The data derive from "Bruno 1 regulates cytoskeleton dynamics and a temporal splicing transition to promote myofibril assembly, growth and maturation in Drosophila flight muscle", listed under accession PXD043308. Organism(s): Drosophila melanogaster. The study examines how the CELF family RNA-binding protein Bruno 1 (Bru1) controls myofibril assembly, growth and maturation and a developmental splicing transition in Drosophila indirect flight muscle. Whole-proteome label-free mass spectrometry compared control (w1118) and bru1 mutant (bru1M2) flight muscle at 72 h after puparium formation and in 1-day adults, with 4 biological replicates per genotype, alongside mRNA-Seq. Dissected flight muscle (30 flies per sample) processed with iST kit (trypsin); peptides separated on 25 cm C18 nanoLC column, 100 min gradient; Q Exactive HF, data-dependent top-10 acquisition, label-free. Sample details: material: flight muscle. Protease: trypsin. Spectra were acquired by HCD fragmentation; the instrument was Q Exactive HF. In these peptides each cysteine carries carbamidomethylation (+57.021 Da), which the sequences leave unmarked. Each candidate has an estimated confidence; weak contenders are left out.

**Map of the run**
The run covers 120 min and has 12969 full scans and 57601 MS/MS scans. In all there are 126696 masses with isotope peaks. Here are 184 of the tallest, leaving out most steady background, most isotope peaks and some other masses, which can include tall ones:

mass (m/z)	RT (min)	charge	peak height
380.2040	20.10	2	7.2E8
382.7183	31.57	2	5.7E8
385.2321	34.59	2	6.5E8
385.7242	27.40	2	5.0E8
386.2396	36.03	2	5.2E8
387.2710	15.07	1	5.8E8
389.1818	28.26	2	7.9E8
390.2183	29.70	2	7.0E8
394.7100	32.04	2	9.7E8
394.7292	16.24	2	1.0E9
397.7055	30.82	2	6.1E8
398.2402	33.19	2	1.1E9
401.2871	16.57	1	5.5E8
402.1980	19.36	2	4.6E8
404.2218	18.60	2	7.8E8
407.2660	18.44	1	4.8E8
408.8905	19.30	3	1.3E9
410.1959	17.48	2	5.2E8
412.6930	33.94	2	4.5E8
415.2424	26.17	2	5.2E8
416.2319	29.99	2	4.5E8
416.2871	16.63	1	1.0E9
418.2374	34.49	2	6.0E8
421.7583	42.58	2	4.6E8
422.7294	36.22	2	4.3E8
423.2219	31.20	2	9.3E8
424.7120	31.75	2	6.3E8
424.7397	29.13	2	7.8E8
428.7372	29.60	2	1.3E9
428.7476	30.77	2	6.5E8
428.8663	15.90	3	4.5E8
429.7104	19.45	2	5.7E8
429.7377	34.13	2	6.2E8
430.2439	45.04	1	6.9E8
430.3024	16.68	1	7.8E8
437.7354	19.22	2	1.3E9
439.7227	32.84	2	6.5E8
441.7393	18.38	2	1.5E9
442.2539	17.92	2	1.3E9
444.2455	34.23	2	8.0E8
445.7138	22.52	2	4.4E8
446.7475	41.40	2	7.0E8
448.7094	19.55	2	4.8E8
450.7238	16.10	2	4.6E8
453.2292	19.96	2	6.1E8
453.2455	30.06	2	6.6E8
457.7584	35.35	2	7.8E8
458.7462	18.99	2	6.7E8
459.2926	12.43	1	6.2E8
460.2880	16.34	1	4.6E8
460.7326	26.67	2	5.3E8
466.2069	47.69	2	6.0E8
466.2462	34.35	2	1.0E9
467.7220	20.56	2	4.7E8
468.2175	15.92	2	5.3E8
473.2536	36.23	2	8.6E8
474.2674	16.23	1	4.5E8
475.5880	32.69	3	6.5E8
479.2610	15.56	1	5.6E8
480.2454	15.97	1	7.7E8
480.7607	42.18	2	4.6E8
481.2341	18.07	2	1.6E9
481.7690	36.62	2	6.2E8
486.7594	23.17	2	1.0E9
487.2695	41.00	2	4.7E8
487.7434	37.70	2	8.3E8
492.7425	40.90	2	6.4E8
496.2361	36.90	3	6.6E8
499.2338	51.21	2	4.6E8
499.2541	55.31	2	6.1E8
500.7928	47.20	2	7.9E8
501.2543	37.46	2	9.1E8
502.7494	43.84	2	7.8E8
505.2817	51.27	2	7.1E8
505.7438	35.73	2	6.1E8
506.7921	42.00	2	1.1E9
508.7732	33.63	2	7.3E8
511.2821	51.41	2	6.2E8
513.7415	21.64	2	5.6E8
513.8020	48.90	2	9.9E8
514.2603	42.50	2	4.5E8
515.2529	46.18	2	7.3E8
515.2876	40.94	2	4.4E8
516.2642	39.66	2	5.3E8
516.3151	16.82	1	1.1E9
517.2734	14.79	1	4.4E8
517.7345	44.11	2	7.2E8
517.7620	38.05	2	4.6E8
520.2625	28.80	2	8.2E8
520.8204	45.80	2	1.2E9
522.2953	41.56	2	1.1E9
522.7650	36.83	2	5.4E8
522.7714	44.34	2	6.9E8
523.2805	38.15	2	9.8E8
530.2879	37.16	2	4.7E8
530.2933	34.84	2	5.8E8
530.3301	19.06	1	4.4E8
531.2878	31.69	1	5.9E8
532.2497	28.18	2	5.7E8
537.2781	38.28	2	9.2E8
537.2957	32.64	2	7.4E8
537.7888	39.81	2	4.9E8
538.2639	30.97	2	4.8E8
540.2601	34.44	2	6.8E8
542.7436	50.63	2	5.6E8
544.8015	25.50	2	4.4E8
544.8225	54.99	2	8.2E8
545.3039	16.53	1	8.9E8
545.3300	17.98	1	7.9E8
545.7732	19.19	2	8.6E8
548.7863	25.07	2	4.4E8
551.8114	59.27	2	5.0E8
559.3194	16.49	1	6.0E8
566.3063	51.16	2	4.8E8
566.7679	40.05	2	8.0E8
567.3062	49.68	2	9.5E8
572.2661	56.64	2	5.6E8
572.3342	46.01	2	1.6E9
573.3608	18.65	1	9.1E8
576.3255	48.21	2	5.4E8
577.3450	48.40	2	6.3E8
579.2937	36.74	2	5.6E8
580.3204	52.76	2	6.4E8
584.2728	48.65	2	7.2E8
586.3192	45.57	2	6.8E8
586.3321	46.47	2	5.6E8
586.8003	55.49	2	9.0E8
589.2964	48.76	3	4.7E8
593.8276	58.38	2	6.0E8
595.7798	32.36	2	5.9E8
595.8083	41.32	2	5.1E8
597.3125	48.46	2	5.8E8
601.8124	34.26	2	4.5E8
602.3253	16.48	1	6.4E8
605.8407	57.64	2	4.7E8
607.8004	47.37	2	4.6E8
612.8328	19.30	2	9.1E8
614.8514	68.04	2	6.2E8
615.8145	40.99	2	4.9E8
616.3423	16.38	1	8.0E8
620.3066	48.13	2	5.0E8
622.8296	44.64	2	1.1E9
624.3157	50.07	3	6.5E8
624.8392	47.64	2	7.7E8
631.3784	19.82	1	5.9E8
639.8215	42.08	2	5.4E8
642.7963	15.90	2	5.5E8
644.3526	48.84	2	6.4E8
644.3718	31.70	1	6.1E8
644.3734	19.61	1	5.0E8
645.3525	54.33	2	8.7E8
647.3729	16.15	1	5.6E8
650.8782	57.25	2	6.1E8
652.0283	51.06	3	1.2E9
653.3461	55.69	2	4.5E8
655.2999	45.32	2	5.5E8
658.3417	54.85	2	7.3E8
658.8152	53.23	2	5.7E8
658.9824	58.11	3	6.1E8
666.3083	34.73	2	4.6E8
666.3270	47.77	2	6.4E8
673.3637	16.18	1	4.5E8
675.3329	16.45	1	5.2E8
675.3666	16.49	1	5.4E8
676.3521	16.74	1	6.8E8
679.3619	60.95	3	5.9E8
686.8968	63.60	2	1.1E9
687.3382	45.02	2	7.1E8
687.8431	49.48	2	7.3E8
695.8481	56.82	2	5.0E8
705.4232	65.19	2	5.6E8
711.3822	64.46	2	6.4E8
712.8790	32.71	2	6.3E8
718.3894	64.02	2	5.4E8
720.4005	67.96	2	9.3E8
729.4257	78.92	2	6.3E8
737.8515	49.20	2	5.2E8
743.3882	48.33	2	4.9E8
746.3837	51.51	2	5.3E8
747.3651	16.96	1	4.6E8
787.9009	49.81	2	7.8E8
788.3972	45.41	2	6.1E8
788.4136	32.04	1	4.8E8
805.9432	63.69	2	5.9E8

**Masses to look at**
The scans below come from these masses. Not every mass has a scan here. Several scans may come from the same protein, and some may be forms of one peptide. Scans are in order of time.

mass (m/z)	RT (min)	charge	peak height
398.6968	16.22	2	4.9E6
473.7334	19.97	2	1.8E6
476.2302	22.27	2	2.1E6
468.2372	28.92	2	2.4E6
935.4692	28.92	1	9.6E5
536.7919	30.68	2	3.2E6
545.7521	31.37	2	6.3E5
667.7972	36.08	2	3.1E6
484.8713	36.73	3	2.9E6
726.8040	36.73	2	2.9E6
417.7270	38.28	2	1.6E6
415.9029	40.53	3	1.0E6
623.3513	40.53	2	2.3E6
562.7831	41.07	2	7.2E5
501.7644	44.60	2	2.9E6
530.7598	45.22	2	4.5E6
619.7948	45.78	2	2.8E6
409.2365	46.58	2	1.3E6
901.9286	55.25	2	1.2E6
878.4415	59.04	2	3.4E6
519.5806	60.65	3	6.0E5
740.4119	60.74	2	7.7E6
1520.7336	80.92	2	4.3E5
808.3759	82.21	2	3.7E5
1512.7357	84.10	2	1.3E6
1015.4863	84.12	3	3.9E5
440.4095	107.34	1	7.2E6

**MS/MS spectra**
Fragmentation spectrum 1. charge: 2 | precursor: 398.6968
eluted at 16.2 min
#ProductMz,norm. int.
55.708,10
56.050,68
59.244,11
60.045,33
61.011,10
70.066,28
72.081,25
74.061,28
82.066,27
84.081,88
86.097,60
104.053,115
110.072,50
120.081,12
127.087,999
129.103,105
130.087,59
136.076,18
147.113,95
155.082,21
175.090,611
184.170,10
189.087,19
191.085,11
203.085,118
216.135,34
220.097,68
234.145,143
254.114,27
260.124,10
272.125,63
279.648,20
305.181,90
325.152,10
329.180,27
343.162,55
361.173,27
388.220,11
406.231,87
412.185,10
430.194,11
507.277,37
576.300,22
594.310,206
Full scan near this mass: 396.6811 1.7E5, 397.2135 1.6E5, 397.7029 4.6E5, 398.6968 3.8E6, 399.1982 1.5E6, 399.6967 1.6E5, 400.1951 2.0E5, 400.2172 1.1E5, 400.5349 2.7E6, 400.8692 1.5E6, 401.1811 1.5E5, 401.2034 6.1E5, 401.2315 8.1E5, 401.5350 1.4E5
Ranking:
  AMSTTASK	near certain
Assigned peaks: 147.113 y1, 234.145 y2, 305.181 y3, 406.231 y4, 507.277 y5, 594.310 y6, 203.085 b2, 129.103 y1-H2O, 130.087 y1-NH3, 216.135 y2-H2O, 388.220 y4-H2O, 576.300 y6-H2O, 175.090 a2, 189.087 int ST, 260.124 int TAS, 361.173 int STTA, 60.045 immonium S, 74.061 immonium T, 84.081 immonium K-NH3, 104.053 immonium M

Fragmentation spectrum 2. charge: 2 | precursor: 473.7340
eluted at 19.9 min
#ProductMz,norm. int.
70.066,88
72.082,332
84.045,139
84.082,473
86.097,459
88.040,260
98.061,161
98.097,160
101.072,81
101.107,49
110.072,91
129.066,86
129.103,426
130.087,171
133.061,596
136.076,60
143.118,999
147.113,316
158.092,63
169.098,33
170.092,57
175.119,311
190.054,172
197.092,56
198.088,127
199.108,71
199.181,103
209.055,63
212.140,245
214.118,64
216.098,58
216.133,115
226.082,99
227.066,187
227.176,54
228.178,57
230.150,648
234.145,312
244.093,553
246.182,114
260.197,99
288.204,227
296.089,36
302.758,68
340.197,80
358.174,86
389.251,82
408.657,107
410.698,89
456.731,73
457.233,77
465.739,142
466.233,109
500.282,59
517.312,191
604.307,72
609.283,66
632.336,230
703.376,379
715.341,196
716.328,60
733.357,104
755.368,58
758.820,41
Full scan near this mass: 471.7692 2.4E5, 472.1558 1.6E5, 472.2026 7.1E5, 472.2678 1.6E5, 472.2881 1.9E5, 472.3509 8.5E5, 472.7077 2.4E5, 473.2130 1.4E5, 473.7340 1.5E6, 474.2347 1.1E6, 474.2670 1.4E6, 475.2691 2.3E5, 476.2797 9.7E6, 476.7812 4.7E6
Ranking:
  DQADQTIR	near certain
Assigned peaks: 175.119 y1, 288.204 y2, 389.251 y3, 517.312 y4, 632.336 y5, 703.376 y6, 244.093 b2, 158.092 y1-NH3, 500.282 y4-NH3, 226.082 b2-H2O, 227.066 b2-NH3, 88.040 a1, 216.098 a2, 84.045 immonium Q-NH3, 86.097 immonium L/I, 101.072 immonium Q

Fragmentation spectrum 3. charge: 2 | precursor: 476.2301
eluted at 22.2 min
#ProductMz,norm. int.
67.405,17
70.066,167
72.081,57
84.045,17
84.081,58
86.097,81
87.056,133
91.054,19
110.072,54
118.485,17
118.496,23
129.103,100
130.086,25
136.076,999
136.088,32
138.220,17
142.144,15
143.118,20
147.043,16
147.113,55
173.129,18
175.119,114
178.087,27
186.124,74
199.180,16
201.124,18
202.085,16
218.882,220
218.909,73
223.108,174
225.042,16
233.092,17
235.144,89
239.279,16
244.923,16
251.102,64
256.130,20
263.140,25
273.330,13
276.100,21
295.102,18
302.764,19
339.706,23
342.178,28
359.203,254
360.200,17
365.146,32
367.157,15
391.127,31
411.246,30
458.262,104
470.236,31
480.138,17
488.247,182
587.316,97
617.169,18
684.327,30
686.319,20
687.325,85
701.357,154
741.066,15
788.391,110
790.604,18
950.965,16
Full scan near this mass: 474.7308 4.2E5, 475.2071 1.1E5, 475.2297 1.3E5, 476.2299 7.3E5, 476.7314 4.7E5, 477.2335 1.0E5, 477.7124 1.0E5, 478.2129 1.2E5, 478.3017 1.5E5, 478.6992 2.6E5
Ranking:
  YSNVEPSR	near certain
Assigned peaks: 175.119 y1, 359.203 y3, 488.247 y4, 587.316 y5, 701.357 y6, 788.391 y7, 251.102 b2, 365.146 b3, 342.178 y3-NH3, 470.236 y4-H2O, 684.327 y6-NH3, 233.092 b2-H2O, 223.108 a2, 202.085 int SN, 70.066 immonium P, 72.081 immonium V, 84.045 immonium E-H2O, 87.056 immonium N, 136.076 immonium Y

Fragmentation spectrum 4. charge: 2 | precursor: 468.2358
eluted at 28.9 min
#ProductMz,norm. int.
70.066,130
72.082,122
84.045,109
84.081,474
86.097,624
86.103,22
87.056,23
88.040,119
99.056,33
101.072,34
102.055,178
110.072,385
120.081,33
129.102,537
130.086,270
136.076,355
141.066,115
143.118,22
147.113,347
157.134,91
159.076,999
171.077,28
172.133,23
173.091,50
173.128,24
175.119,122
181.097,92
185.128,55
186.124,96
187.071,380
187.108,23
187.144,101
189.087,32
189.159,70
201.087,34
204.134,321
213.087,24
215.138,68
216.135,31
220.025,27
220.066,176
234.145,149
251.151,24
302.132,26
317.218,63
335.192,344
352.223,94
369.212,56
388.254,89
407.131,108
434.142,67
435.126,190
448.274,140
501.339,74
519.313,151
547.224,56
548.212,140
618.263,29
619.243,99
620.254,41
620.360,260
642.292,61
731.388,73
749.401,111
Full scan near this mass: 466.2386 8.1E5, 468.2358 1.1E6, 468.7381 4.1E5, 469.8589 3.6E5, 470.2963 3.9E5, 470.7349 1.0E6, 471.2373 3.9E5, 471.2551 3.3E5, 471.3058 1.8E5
Ranking:
  DAETAITSK	near certain
Assigned peaks: 147.113 y1, 234.145 y2, 335.192 y3, 448.274 y4, 519.313 y5, 620.360 y6, 749.401 y7, 187.071 b2, 129.102 y1-H2O, 130.086 y1-NH3, 216.135 y2-H2O, 251.151 y5-H2O++, 731.388 y7-H2O, 88.040 a1, 159.076 a2, 157.134 int AI-CO, 171.077 int TS-H2O, 173.091 int TA, 185.128 int AI, 187.144 int IT-CO, 189.087 int TS, 201.087 int AE, 215.138 int IT, 302.132 int AET, 84.045 immonium E-H2O, 84.081 immonium K-NH3, 86.097 immonium L/I, 102.055 immonium E

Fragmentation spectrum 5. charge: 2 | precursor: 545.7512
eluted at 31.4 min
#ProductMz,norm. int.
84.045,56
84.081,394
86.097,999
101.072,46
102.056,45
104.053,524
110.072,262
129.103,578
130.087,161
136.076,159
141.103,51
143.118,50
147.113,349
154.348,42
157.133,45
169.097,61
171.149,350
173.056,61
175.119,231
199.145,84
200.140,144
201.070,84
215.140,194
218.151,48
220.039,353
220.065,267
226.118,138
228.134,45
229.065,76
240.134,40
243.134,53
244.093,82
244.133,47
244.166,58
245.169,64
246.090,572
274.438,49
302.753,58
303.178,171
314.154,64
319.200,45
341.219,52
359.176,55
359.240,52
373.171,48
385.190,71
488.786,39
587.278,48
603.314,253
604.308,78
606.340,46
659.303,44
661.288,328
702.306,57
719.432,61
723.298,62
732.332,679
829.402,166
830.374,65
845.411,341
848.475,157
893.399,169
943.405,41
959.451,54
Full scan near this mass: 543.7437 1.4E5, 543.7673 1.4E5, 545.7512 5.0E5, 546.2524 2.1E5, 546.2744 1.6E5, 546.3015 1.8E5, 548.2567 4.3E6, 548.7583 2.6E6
Ranking:
  MNLADNEQR	near certain
Assigned peaks: 175.119 y1, 303.178 y2, 661.288 y5, 732.332 y6, 845.411 y7, 959.451 y8, 246.090 b2, 359.176 b3, 229.065 b2-NH3, 84.045 immonium E-H2O, 86.097 immonium L/I, 101.072 immonium Q, 102.056 immonium E, 104.053 immonium M

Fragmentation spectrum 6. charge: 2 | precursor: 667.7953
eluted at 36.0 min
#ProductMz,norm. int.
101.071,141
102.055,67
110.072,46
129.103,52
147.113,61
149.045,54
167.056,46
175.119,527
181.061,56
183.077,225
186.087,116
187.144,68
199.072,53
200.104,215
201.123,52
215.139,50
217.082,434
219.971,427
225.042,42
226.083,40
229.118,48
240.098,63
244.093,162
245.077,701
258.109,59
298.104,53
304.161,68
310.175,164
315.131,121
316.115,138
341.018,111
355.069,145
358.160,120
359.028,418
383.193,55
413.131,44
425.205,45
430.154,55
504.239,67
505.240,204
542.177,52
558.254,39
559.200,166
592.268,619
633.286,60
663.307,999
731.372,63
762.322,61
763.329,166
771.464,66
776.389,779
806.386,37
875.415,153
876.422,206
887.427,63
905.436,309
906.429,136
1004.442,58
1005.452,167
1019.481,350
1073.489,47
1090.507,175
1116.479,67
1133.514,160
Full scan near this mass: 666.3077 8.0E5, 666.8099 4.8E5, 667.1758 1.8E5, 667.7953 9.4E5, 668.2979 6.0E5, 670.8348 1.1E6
Ranking:
  DEANELASNTDR	near certain
Assigned peaks: 175.119 y1, 505.240 y4, 592.268 y5, 663.307 y6, 776.389 y7, 905.436 y8, 1019.481 y9, 1090.507 y10, 245.077 b2, 316.115 b3, 430.154 b4, 559.200 b5, 887.427 y8-H2O, 1073.489 y10-NH3, 298.104 b3-H2O, 413.131 b4-NH3, 542.177 b5-NH3, 217.082 a2, 186.087 int AN, 226.083 int NE-H2O, 244.093 int NE, 315.131 int EAN, 102.055 immonium E
Probably mixed in: AQQELEEAEER, 2+, precursor 666.30. Ions: 200.104 b2, 304.161 y2, 504.239 y4, 633.286 y5, 762.322 y6, 875.415 y7

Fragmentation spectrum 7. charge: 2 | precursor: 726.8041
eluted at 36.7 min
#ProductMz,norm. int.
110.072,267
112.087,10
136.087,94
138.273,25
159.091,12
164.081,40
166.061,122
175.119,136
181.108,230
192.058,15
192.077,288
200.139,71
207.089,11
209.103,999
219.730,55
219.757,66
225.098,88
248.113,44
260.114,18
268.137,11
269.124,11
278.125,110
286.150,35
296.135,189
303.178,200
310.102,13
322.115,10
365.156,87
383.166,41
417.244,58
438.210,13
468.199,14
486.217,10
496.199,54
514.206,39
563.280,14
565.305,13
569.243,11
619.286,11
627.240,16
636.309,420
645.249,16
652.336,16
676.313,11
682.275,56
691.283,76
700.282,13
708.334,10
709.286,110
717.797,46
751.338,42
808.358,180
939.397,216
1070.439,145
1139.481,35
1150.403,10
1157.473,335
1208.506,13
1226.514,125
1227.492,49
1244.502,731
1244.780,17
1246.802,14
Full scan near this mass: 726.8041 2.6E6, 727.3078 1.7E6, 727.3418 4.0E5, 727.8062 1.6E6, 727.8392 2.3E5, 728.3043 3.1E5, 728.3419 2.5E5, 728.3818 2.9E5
Ranking:
  AHSSMMGDGFEQR	near certain
Assigned peaks: 175.119 y1, 303.178 y2, 636.309 y5, 751.338 y6, 808.358 y7, 939.397 y8, 1070.439 y9, 1157.473 y10, 1244.502 y11, 691.283 y12++, 209.103 b2, 296.135 b3, 383.166 b4, 514.206 b5, 645.249 b6, 286.150 y2-NH3, 619.286 y5-NH3, 682.275 y12-H2O++, 278.125 b3-H2O, 365.156 b4-H2O, 496.199 b5-H2O, 627.240 b6-H2O, 181.108 a2, 268.137 a3, 717.797 precursor-H2O++, 207.089 int HS-H2O, 225.098 int HS, 110.072 immonium H, 112.087 immonium R-NH3

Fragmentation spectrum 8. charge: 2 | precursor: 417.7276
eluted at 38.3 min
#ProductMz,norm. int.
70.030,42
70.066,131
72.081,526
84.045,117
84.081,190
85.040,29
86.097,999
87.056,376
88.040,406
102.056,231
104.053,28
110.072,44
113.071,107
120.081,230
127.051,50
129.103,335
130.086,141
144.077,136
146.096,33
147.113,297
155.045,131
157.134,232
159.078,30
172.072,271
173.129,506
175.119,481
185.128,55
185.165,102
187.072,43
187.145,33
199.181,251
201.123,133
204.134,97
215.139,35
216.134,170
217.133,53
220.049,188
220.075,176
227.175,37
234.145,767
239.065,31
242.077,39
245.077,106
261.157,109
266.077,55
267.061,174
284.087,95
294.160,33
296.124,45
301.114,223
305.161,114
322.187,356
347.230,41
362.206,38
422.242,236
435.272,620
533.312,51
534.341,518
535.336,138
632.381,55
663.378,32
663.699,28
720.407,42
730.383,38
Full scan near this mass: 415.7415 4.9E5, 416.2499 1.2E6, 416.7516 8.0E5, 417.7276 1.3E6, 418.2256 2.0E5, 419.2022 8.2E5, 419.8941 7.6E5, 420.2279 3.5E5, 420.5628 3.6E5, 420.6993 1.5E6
Ranking:
  NGEVIFR	near certain
Assigned peaks: 175.119 y1, 322.187 y2, 435.272 y3, 534.341 y4, 663.378 y5, 720.407 y6, 172.072 b2, 301.114 b3, 305.161 y2-NH3, 155.045 b2-NH3, 284.087 b3-NH3, 87.056 a1, 144.077 a2, 159.078 int GE-CO, 187.072 int GE, 72.081 immonium V, 84.045 immonium E-H2O, 86.097 immonium L/I, 102.056 immonium E, 120.081 immonium F

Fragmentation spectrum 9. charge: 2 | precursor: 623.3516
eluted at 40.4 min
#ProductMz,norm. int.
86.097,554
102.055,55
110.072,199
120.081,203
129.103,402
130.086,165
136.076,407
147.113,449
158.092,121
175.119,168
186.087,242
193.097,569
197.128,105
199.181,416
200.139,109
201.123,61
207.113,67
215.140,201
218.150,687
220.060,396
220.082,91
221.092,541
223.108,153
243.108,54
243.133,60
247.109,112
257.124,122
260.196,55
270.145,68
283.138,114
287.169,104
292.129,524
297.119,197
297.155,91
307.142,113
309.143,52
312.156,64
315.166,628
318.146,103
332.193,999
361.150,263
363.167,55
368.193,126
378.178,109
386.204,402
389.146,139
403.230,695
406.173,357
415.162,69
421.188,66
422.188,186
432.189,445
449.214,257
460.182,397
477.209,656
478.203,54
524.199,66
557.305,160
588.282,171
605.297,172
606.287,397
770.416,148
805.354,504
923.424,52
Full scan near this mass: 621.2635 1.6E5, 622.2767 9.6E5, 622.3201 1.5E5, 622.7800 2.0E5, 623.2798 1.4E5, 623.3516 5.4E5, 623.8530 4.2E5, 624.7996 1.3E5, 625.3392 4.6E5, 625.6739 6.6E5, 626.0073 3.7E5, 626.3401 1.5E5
Ranking:
  ELNEHLIHIK	toss-up
Assigned peaks: 147.113 y1, 260.196 y2, 243.133 b2, 129.103 y1-H2O, 130.086 y1-NH3, 102.055 a1, 215.140 a2, 86.097 immonium L/I, 110.072 immonium H

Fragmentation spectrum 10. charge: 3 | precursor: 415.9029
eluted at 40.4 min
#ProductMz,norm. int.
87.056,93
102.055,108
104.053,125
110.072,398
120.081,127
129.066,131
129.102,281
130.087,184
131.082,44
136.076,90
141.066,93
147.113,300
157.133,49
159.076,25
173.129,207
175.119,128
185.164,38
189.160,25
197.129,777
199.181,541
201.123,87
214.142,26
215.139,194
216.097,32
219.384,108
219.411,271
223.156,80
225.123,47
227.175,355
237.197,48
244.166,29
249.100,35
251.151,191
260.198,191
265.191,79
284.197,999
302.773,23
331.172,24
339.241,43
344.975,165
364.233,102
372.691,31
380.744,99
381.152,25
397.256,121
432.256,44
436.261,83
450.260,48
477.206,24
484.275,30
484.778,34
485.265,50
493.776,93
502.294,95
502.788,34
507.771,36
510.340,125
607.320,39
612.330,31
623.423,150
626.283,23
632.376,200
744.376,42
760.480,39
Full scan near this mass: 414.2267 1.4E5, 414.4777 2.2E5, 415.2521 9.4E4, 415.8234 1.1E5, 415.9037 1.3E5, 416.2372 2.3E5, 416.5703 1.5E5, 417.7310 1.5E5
Ranking:
  ELNEHLIHIK	near certain
Assigned peaks: 147.113 y1, 260.198 y2, 397.256 y3, 510.340 y4, 623.423 y5, 760.480 y6, 380.744 y6++, 502.294 y8++, 129.102 y1-H2O, 130.087 y1-NH3, 436.261 y7-H2O++, 493.776 y8-NH3++, 225.123 b2-H2O, 102.055 a1, 215.139 a2, 364.233 int HLI, 381.152 int NEH, 87.056 immonium N, 110.072 immonium H

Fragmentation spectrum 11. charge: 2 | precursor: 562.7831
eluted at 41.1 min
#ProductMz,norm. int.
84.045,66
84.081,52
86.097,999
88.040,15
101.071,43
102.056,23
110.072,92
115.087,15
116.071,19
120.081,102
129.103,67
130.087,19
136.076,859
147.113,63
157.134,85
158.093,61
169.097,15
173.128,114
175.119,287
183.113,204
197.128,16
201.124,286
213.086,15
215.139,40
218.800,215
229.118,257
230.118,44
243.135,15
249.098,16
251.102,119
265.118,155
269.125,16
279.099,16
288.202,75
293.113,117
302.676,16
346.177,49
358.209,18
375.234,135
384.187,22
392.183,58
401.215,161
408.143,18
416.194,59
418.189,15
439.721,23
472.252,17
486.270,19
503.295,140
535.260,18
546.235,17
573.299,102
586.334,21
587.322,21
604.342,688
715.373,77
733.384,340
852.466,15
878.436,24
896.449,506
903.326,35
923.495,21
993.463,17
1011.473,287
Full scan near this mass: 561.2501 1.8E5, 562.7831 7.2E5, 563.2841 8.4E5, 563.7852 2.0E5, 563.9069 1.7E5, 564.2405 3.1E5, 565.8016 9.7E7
Ranking:
  LDYETQSLR	near certain
Assigned peaks: 175.119 y1, 288.202 y2, 375.234 y3, 503.295 y4, 604.342 y5, 302.676 y5++, 733.384 y6, 896.449 y7, 1011.473 y8, 229.118 b2, 392.183 b3, 158.093 y1-NH3, 358.209 y3-NH3, 486.270 y4-NH3, 586.334 y5-H2O, 587.322 y5-NH3, 715.373 y6-H2O, 878.436 y7-H2O, 439.721 y7-H2O++, 993.463 y8-H2O, 201.124 a2, 251.102 int DY-CO, 265.118 int YE-CO, 279.099 int DY, 293.113 int YE, 408.143 int DYE, 84.045 immonium E-H2O, 86.097 immonium L/I, 88.040 immonium D, 101.071 immonium Q, 102.056 immonium E, 136.076 immonium Y

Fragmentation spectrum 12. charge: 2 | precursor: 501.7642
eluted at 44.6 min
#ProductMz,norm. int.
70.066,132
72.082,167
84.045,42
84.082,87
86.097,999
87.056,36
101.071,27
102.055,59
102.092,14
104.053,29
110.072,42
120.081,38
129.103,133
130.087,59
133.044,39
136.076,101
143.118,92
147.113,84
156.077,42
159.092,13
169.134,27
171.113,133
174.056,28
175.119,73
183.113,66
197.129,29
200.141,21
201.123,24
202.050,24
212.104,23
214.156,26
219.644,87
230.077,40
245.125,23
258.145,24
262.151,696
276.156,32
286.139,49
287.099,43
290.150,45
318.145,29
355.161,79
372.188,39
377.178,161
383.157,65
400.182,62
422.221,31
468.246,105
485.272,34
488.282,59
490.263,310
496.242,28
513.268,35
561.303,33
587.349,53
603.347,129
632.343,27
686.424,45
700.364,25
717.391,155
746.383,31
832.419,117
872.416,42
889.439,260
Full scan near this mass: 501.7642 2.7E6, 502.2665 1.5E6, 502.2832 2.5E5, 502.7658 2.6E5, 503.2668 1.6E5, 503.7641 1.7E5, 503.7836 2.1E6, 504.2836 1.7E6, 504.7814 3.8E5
Ranking:
  LGDNLLDSR	near certain
Assigned peaks: 175.119 y1, 262.151 y2, 377.178 y3, 490.263 y4, 603.347 y5, 717.391 y6, 832.419 y7, 889.439 y8, 171.113 b2, 286.139 b3, 400.182 b4, 513.268 b5, 245.125 y2-NH3, 700.364 y6-NH3, 872.416 y8-NH3, 383.157 b4-NH3, 496.242 b5-NH3, 143.118 a2, 258.145 a3, 372.188 a4, 485.272 a5, 230.077 int DN, 287.099 int GDN, 86.097 immonium L/I, 87.056 immonium N

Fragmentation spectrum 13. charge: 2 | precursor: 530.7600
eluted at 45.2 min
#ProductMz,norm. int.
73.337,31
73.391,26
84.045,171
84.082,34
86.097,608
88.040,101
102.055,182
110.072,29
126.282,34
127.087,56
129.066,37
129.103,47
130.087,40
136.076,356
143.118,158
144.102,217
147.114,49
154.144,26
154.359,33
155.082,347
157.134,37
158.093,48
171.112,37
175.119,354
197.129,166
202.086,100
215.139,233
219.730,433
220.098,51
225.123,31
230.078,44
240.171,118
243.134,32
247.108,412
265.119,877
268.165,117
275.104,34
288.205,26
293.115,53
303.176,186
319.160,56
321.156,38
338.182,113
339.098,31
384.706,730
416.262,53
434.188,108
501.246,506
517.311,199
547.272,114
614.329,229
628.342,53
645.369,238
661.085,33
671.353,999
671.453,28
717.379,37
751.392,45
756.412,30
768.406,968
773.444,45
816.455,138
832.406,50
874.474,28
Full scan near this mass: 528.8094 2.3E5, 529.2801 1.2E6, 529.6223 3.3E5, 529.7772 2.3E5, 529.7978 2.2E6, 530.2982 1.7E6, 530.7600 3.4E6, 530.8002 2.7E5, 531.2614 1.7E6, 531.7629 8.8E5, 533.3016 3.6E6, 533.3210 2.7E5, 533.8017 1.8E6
Ranking:
  EYPGIYYR	near certain
Assigned peaks: 175.119 y1, 338.182 y2, 501.246 y3, 614.329 y4, 671.353 y5, 768.406 y6, 384.706 y6++, 293.115 b2, 158.093 y1-NH3, 321.156 y2-NH3, 275.104 b2-H2O, 102.055 a1, 265.119 a2, 127.087 int PG-CO, 143.118 int GI-CO, 155.082 int PG, 171.112 int GI, 268.165 int PGI, 84.045 immonium E-H2O, 86.097 immonium L/I, 136.076 immonium Y

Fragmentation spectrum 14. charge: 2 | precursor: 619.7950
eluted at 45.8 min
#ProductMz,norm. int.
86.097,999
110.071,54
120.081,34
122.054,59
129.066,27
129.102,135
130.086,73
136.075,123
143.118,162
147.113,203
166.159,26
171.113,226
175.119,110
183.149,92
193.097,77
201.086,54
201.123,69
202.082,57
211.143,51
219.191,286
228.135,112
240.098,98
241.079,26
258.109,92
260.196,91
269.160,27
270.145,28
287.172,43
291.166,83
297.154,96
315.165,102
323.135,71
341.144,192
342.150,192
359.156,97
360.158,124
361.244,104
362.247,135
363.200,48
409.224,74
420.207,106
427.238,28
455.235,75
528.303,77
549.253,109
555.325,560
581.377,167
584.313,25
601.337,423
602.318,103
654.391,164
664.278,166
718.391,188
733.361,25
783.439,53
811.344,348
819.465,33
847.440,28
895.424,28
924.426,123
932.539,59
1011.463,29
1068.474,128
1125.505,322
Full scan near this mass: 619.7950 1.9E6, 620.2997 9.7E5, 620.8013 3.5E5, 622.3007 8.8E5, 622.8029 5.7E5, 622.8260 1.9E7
Ranking:
  IGGSLFDEEGSK	very likely
Assigned peaks: 147.113 y1, 291.166 y3, 420.207 y4, 549.253 y5, 664.278 y6, 811.344 y7, 924.426 y8, 1011.463 y9, 1068.474 y10, 1125.505 y11, 171.113 b2, 228.135 b3, 315.165 b4, 129.102 y1-H2O, 130.086 y1-NH3, 297.154 b4-H2O, 143.118 a2, 287.172 a4, 201.123 int SL, 202.082 int GGS, 86.097 immonium L/I, 120.081 immonium F

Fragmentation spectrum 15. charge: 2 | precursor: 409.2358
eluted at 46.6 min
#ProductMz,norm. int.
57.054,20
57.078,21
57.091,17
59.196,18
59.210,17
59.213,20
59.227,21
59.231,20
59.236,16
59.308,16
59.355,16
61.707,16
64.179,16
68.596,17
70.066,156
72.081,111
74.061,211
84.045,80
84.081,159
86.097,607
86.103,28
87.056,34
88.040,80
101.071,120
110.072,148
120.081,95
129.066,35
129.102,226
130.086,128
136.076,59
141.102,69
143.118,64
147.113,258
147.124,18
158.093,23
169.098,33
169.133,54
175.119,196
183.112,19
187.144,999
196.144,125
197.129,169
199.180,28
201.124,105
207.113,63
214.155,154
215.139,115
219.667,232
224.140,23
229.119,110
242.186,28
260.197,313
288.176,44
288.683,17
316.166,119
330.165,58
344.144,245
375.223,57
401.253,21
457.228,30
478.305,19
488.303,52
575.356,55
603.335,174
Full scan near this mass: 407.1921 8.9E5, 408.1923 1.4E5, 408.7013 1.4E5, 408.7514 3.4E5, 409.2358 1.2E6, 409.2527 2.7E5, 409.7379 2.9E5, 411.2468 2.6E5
Ranking:
  TLDLDLK	near certain
Assigned peaks: 147.113 y1, 260.197 y2, 375.223 y3, 488.303 y4, 603.335 y5, 215.139 b2, 330.165 b3, 129.102 y1-H2O, 130.086 y1-NH3, 242.186 y2-H2O, 197.129 b2-H2O, 74.061 a1, 187.144 a2, 201.124 int LD-CO, 229.119 int LD, 344.144 int DLD, 457.228 int LDLD, 84.081 immonium K-NH3, 86.097 immonium L/I, 88.040 immonium D

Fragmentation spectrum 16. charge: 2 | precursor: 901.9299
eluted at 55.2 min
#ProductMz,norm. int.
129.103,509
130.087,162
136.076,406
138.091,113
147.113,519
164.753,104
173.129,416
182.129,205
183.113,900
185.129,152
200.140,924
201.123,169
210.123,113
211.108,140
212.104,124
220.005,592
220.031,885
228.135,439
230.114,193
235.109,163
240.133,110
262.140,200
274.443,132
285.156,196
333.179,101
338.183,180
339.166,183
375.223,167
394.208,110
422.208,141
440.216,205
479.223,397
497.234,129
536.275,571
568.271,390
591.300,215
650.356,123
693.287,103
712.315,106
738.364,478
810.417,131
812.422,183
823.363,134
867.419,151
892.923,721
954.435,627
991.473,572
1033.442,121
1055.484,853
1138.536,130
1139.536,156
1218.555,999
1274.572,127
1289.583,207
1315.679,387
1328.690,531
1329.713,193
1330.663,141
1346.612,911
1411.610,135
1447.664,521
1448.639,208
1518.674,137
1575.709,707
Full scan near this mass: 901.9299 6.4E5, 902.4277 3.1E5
Ranking:
  QVGATGAYTSEFSELDK	near certain
Assigned peaks: 147.113 y1, 262.140 y2, 375.223 y3, 591.300 y5, 738.364 y6, 867.419 y7, 954.435 y8, 1055.484 y9, 1218.555 y10, 1289.583 y11, 1346.612 y12, 1447.664 y13, 1518.674 y14, 1575.709 y15, 228.135 b2, 285.156 b3, 129.103 y1-H2O, 130.087 y1-NH3, 210.123 b2-H2O, 211.108 b2-NH3, 338.183 b4-H2O, 339.166 b4-NH3, 440.216 b5-NH3, 497.234 b6-NH3, 568.271 b7-NH3, 1411.610 b14-NH3, 200.140 a2, 892.923 precursor-H2O++, 212.104 int GAT-H2O, 230.114 int GAT, 235.109 int AY, 136.076 immonium Y

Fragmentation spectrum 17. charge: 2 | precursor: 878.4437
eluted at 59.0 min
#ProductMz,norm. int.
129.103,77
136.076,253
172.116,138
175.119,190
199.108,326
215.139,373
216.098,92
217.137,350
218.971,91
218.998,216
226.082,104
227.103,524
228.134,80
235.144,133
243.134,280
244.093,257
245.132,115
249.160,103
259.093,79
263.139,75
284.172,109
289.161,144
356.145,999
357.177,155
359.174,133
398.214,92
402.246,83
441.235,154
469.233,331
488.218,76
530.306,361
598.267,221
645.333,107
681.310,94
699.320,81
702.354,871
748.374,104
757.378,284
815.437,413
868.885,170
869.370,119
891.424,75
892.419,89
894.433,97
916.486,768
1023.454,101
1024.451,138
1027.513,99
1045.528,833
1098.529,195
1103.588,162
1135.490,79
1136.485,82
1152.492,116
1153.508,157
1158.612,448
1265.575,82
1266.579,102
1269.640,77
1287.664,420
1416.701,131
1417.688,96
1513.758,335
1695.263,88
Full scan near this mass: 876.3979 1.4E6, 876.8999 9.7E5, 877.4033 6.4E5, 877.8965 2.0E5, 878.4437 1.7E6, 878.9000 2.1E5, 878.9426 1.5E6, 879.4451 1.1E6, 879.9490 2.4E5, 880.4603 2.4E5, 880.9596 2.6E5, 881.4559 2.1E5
Ranking:
  LEPEEIETLGDQINR	near certain
Assigned peaks: 175.119 y1, 289.161 y2, 402.246 y3, 530.306 y4, 645.333 y5, 702.354 y6, 815.437 y7, 916.486 y8, 1045.528 y9, 1158.612 y10, 1287.664 y11, 1416.701 y12, 1513.758 y13, 757.378 y13++, 243.134 b2, 469.233 b4, 598.267 b5, 1027.513 y9-H2O, 1269.640 y11-H2O, 748.374 y13-H2O++, 215.139 a2, 441.235 a4, 199.108 int EP-CO, 216.098 int DQ-CO, 227.103 int EP, 228.134 int IN, 244.093 int DQ, 259.093 int EE, 356.145 int EPE, 357.177 int DQI, 699.320 int PEEIET

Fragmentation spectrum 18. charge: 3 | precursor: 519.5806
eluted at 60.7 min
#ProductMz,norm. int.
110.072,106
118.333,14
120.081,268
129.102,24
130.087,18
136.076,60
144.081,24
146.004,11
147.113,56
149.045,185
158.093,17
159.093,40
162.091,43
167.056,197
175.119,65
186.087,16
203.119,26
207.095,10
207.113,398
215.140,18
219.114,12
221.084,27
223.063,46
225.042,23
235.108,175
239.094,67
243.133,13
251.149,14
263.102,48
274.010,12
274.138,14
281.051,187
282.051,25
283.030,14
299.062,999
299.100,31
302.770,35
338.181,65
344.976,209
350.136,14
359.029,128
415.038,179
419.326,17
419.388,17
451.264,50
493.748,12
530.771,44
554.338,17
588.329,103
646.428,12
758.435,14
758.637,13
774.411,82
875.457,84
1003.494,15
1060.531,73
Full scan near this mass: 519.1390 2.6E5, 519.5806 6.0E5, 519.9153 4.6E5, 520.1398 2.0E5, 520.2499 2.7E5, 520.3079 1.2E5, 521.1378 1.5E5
Ranking:
  SFDFGQTWHIYR	near certain
Assigned peaks: 175.119 y1, 338.181 y2, 451.264 y3, 588.329 y4, 774.411 y5, 875.457 y6, 1003.494 y7, 1060.531 y8, 530.771 y8++, 235.108 b2, 350.136 b3, 158.093 y1-NH3, 493.748 y7-NH3++, 207.113 a2, 110.072 immonium H, 120.081 immonium F, 136.076 immonium Y, 159.093 immonium W

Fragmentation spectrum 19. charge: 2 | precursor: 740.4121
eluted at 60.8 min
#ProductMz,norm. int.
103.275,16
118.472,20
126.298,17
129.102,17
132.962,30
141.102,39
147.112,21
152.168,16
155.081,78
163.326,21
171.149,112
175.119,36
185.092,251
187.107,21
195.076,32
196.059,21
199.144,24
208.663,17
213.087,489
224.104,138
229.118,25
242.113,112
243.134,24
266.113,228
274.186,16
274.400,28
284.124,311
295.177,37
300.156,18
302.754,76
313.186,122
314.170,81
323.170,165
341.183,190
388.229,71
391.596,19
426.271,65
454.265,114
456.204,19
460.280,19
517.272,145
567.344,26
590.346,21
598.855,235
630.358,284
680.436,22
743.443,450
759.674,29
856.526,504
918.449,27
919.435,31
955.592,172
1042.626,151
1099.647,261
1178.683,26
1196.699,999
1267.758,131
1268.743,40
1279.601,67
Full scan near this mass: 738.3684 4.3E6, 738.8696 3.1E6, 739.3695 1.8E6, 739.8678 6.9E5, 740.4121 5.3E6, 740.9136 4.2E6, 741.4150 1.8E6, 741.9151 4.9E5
Ranking:
  DPAPGSVILLENVR	near certain
Assigned peaks: 175.119 y1, 274.186 y2, 388.229 y3, 517.272 y4, 630.358 y5, 743.443 y6, 856.526 y7, 955.592 y8, 1042.626 y9, 1099.647 y10, 1196.699 y11, 598.855 y11++, 213.087 b2, 284.124 b3, 1178.683 y11-H2O, 590.346 y11-NH3++, 195.076 b2-H2O, 266.113 b3-H2O, 185.092 a2, 155.081 int PG, 187.107 int SV, 224.104 int PGS-H2O, 242.113 int PGS, 243.134 int LE, 323.170 int PAPG, 341.183 int PGSV, 454.265 int PGSVI

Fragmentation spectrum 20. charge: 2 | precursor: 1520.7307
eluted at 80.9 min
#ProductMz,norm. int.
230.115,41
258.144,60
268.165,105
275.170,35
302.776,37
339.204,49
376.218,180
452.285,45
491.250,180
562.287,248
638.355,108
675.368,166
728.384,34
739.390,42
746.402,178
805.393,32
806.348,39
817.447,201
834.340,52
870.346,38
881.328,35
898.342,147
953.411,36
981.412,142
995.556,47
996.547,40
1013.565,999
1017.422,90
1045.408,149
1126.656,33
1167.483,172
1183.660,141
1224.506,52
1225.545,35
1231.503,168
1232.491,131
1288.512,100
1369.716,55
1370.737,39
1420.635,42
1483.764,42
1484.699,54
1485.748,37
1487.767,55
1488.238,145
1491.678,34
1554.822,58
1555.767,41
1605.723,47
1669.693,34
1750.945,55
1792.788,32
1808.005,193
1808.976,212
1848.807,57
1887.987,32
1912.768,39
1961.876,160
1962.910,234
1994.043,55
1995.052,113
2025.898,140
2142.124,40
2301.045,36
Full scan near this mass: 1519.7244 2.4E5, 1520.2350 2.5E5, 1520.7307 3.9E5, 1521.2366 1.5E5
Ranking:
  DYFM[Oxidation]STHFWGPVANWGIPVAALADTQK with an M+2 precursor	near certain
Assigned peaks: 275.170 y2, 376.218 y3, 491.250 y4, 562.287 y5, 675.368 y6, 746.402 y7, 817.447 y8, 1013.565 y10, 1126.656 y11, 1183.660 y12, 1483.764 y14, 1554.822 y15, 1750.945 y17, 1808.005 y18, 1994.043 y19, 898.342 b7, 1045.408 b8, 1231.503 b9, 1288.512 b10, 1669.693 b14, 2025.898 b17, 258.144 y2-NH3, 728.384 y7-H2O, 995.556 y10-H2O, 996.547 y10-NH3, 834.340 b7-CH4SO, 981.412 b8-CH4SO, 1224.506 b10-CH4SO, 1420.635 b12-CH4SO, 1491.678 b13-CH4SO, 1605.723 b14-CH4SO, 1848.807 b16-CH4SO, 870.346 a7, 1017.422 a8, 230.115 int TQ, 268.165 int PVA, 339.204 int PVAA, 452.285 int PVAAL, 1995.052 y19 iso1

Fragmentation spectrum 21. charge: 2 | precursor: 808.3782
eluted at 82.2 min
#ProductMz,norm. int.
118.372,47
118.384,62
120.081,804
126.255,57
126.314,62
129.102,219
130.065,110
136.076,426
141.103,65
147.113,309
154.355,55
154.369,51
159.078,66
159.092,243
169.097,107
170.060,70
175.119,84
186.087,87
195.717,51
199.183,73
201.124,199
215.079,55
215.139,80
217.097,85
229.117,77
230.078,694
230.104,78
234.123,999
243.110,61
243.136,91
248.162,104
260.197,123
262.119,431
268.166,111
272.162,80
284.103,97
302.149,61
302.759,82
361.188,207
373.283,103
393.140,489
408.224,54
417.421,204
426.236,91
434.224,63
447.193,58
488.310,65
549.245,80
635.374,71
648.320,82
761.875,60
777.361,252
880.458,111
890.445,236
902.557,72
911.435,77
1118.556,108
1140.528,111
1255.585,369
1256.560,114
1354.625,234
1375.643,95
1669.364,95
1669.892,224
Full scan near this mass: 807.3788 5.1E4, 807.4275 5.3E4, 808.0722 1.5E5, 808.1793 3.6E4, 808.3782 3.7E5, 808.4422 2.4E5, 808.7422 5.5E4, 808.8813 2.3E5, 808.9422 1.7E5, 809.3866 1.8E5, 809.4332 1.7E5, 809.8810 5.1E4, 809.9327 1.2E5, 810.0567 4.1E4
Ranking:
  NFVDMENMFDLLK	near certain
Assigned peaks: 147.113 y1, 260.197 y2, 373.283 y3, 488.310 y4, 635.374 y5, 880.458 y7, 1140.528 y9, 1255.585 y10, 1354.625 y11, 262.119 b2, 361.188 b3, 129.102 y1-H2O, 234.123 a2, 120.081 immonium F

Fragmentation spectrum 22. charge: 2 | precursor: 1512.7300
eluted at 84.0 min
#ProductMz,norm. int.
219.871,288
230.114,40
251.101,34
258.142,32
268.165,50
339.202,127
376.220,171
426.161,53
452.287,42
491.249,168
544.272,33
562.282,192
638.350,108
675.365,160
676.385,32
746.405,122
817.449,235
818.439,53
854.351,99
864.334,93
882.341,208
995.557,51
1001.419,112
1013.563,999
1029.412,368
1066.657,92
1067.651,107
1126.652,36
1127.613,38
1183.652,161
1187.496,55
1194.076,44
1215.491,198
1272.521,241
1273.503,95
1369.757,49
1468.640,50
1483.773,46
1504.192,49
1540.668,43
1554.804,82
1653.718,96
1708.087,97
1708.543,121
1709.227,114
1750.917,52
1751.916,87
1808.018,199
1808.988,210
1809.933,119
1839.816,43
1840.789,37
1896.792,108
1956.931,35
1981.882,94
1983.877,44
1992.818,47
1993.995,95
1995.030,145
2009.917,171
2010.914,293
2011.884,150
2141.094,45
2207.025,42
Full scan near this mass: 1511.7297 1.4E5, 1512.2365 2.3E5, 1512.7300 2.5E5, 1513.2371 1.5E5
Ranking:
  DYFMSTHFWGPVANWGIPVAALADTQK with an M+2 precursor	near certain
Assigned peaks: 376.220 y3, 491.249 y4, 562.282 y5, 675.365 y6, 746.405 y7, 817.449 y8, 1013.563 y10, 1126.652 y11, 1183.652 y12, 1369.757 y13, 1483.773 y14, 1554.804 y15, 1750.917 y17, 2141.094 y20, 426.161 b3, 882.341 b7, 1029.412 b8, 1215.491 b9, 1272.521 b10, 1468.640 b12, 1653.718 b14, 1839.816 b15, 1896.792 b16, 2009.917 b17, 258.142 y2-NH3, 544.272 y5-H2O, 995.557 y10-H2O, 676.385 y13-H2O++, 818.439 y16-H2O++, 864.334 b7-H2O, 251.101 a2, 854.351 a7, 1001.419 a8, 1187.496 a9, 230.114 int TQ, 268.165 int PVA, 339.202 int PVAA, 452.287 int PVAAL, 1751.916 y17 iso1, 2010.914 b17 iso1

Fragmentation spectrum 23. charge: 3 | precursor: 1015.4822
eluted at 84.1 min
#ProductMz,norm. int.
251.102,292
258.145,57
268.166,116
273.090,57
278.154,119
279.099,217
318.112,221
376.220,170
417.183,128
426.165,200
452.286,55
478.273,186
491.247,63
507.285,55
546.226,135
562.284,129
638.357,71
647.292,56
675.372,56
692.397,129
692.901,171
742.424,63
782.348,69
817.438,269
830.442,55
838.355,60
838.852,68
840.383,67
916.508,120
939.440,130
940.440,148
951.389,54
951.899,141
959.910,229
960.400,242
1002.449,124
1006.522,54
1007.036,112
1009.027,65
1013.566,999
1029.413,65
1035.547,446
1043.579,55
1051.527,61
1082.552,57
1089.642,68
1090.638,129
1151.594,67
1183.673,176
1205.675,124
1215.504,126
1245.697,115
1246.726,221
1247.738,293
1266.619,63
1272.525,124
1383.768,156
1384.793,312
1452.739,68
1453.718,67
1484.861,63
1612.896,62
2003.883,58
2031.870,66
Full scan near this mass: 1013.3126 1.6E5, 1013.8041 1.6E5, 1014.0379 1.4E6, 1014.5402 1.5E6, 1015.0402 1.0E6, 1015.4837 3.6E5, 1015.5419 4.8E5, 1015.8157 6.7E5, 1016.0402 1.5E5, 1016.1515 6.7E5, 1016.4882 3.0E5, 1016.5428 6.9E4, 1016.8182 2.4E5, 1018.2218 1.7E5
Ranking: unassigned

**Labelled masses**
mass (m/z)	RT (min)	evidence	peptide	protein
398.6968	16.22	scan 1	AMSTTASK	Mpc1
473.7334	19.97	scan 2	DQADQTIR	LanB1
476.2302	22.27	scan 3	YSNVEPSR	LanB1
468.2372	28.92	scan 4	DAETAITSK	LanB1
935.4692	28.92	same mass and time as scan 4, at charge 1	DAETAITSK	LanB1
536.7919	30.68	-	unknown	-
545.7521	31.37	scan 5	MNLADNEQR	Hmt-1
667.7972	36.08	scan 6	DEANELASNTDR	LanB1
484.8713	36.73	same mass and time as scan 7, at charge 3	AHSSMMGDGFEQR	Pgk
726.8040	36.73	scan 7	AHSSMMGDGFEQR	Pgk
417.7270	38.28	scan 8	NGEVIFR	LanB1
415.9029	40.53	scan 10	ELNEHLIHIK	LanB1
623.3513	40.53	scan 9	ELNEHLIHIK (only a guess)	LanB1, if the peptide is right
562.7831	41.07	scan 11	LDYETQSLR	LanB1
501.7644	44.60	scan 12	LGDNLLDSR	LanB1
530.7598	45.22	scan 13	EYPGIYYR	mRpL17
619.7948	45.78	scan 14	IGGSLFDEEGSK	Pgk
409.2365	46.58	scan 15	TLDLDLK	LanB1
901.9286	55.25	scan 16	QVGATGAYTSEFSELDK	LanB1
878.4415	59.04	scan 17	LEPEEIETLGDQINR	LanB1
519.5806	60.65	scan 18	SFDFGQTWHIYR	LanB1
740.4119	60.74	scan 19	DPAPGSVILLENVR	Pgk
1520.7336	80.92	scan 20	DYFM[Oxidation]STHFWGPVANWGIPVAALADTQK with an M+2 precursor	Mpc1
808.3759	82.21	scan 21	NFVDMENMFDLLK	Hmt-1
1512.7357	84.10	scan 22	DYFMSTHFWGPVANWGIPVAALADTQK with an M+2 precursor	Mpc1
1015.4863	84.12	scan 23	unknown	-
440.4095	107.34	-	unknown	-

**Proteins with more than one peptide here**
- Scans 1, 20 and 22: 2 peptides of Mitochondrial pyruvate carrier 1 (Mpc1, Q7KSC4). These scans cover residues 6-13 and 17-43 of its 107 residues.
- Scans 2, 3, 4, 6, 8, 10, 11, 12, 15, 16, 17 and 18: 12 peptides of Laminin subunit beta-1 (LanB1, P11046). These scans cover residues 171-182, 211-225, 260-268, 1219-1235, 1257-1265, 1347-1358, 1448-1456, 1458-1465, 1530-1551 and 1768-1777 of its 1788 residues. Scan 9 may belong here too.
- Scans 5 and 21: 2 peptides of ATP-binding cassette sub-family B member 6 (Hmt-1, Q9VF20). These scans cover residues 427-435 and 543-555 of its 866 residues.
- Scans 7, 14 and 19: 3 peptides of Phosphoglycerate kinase (Pgk, Q01604). These scans cover residues 108-121, 170-182 and 251-262 of its 415 residues.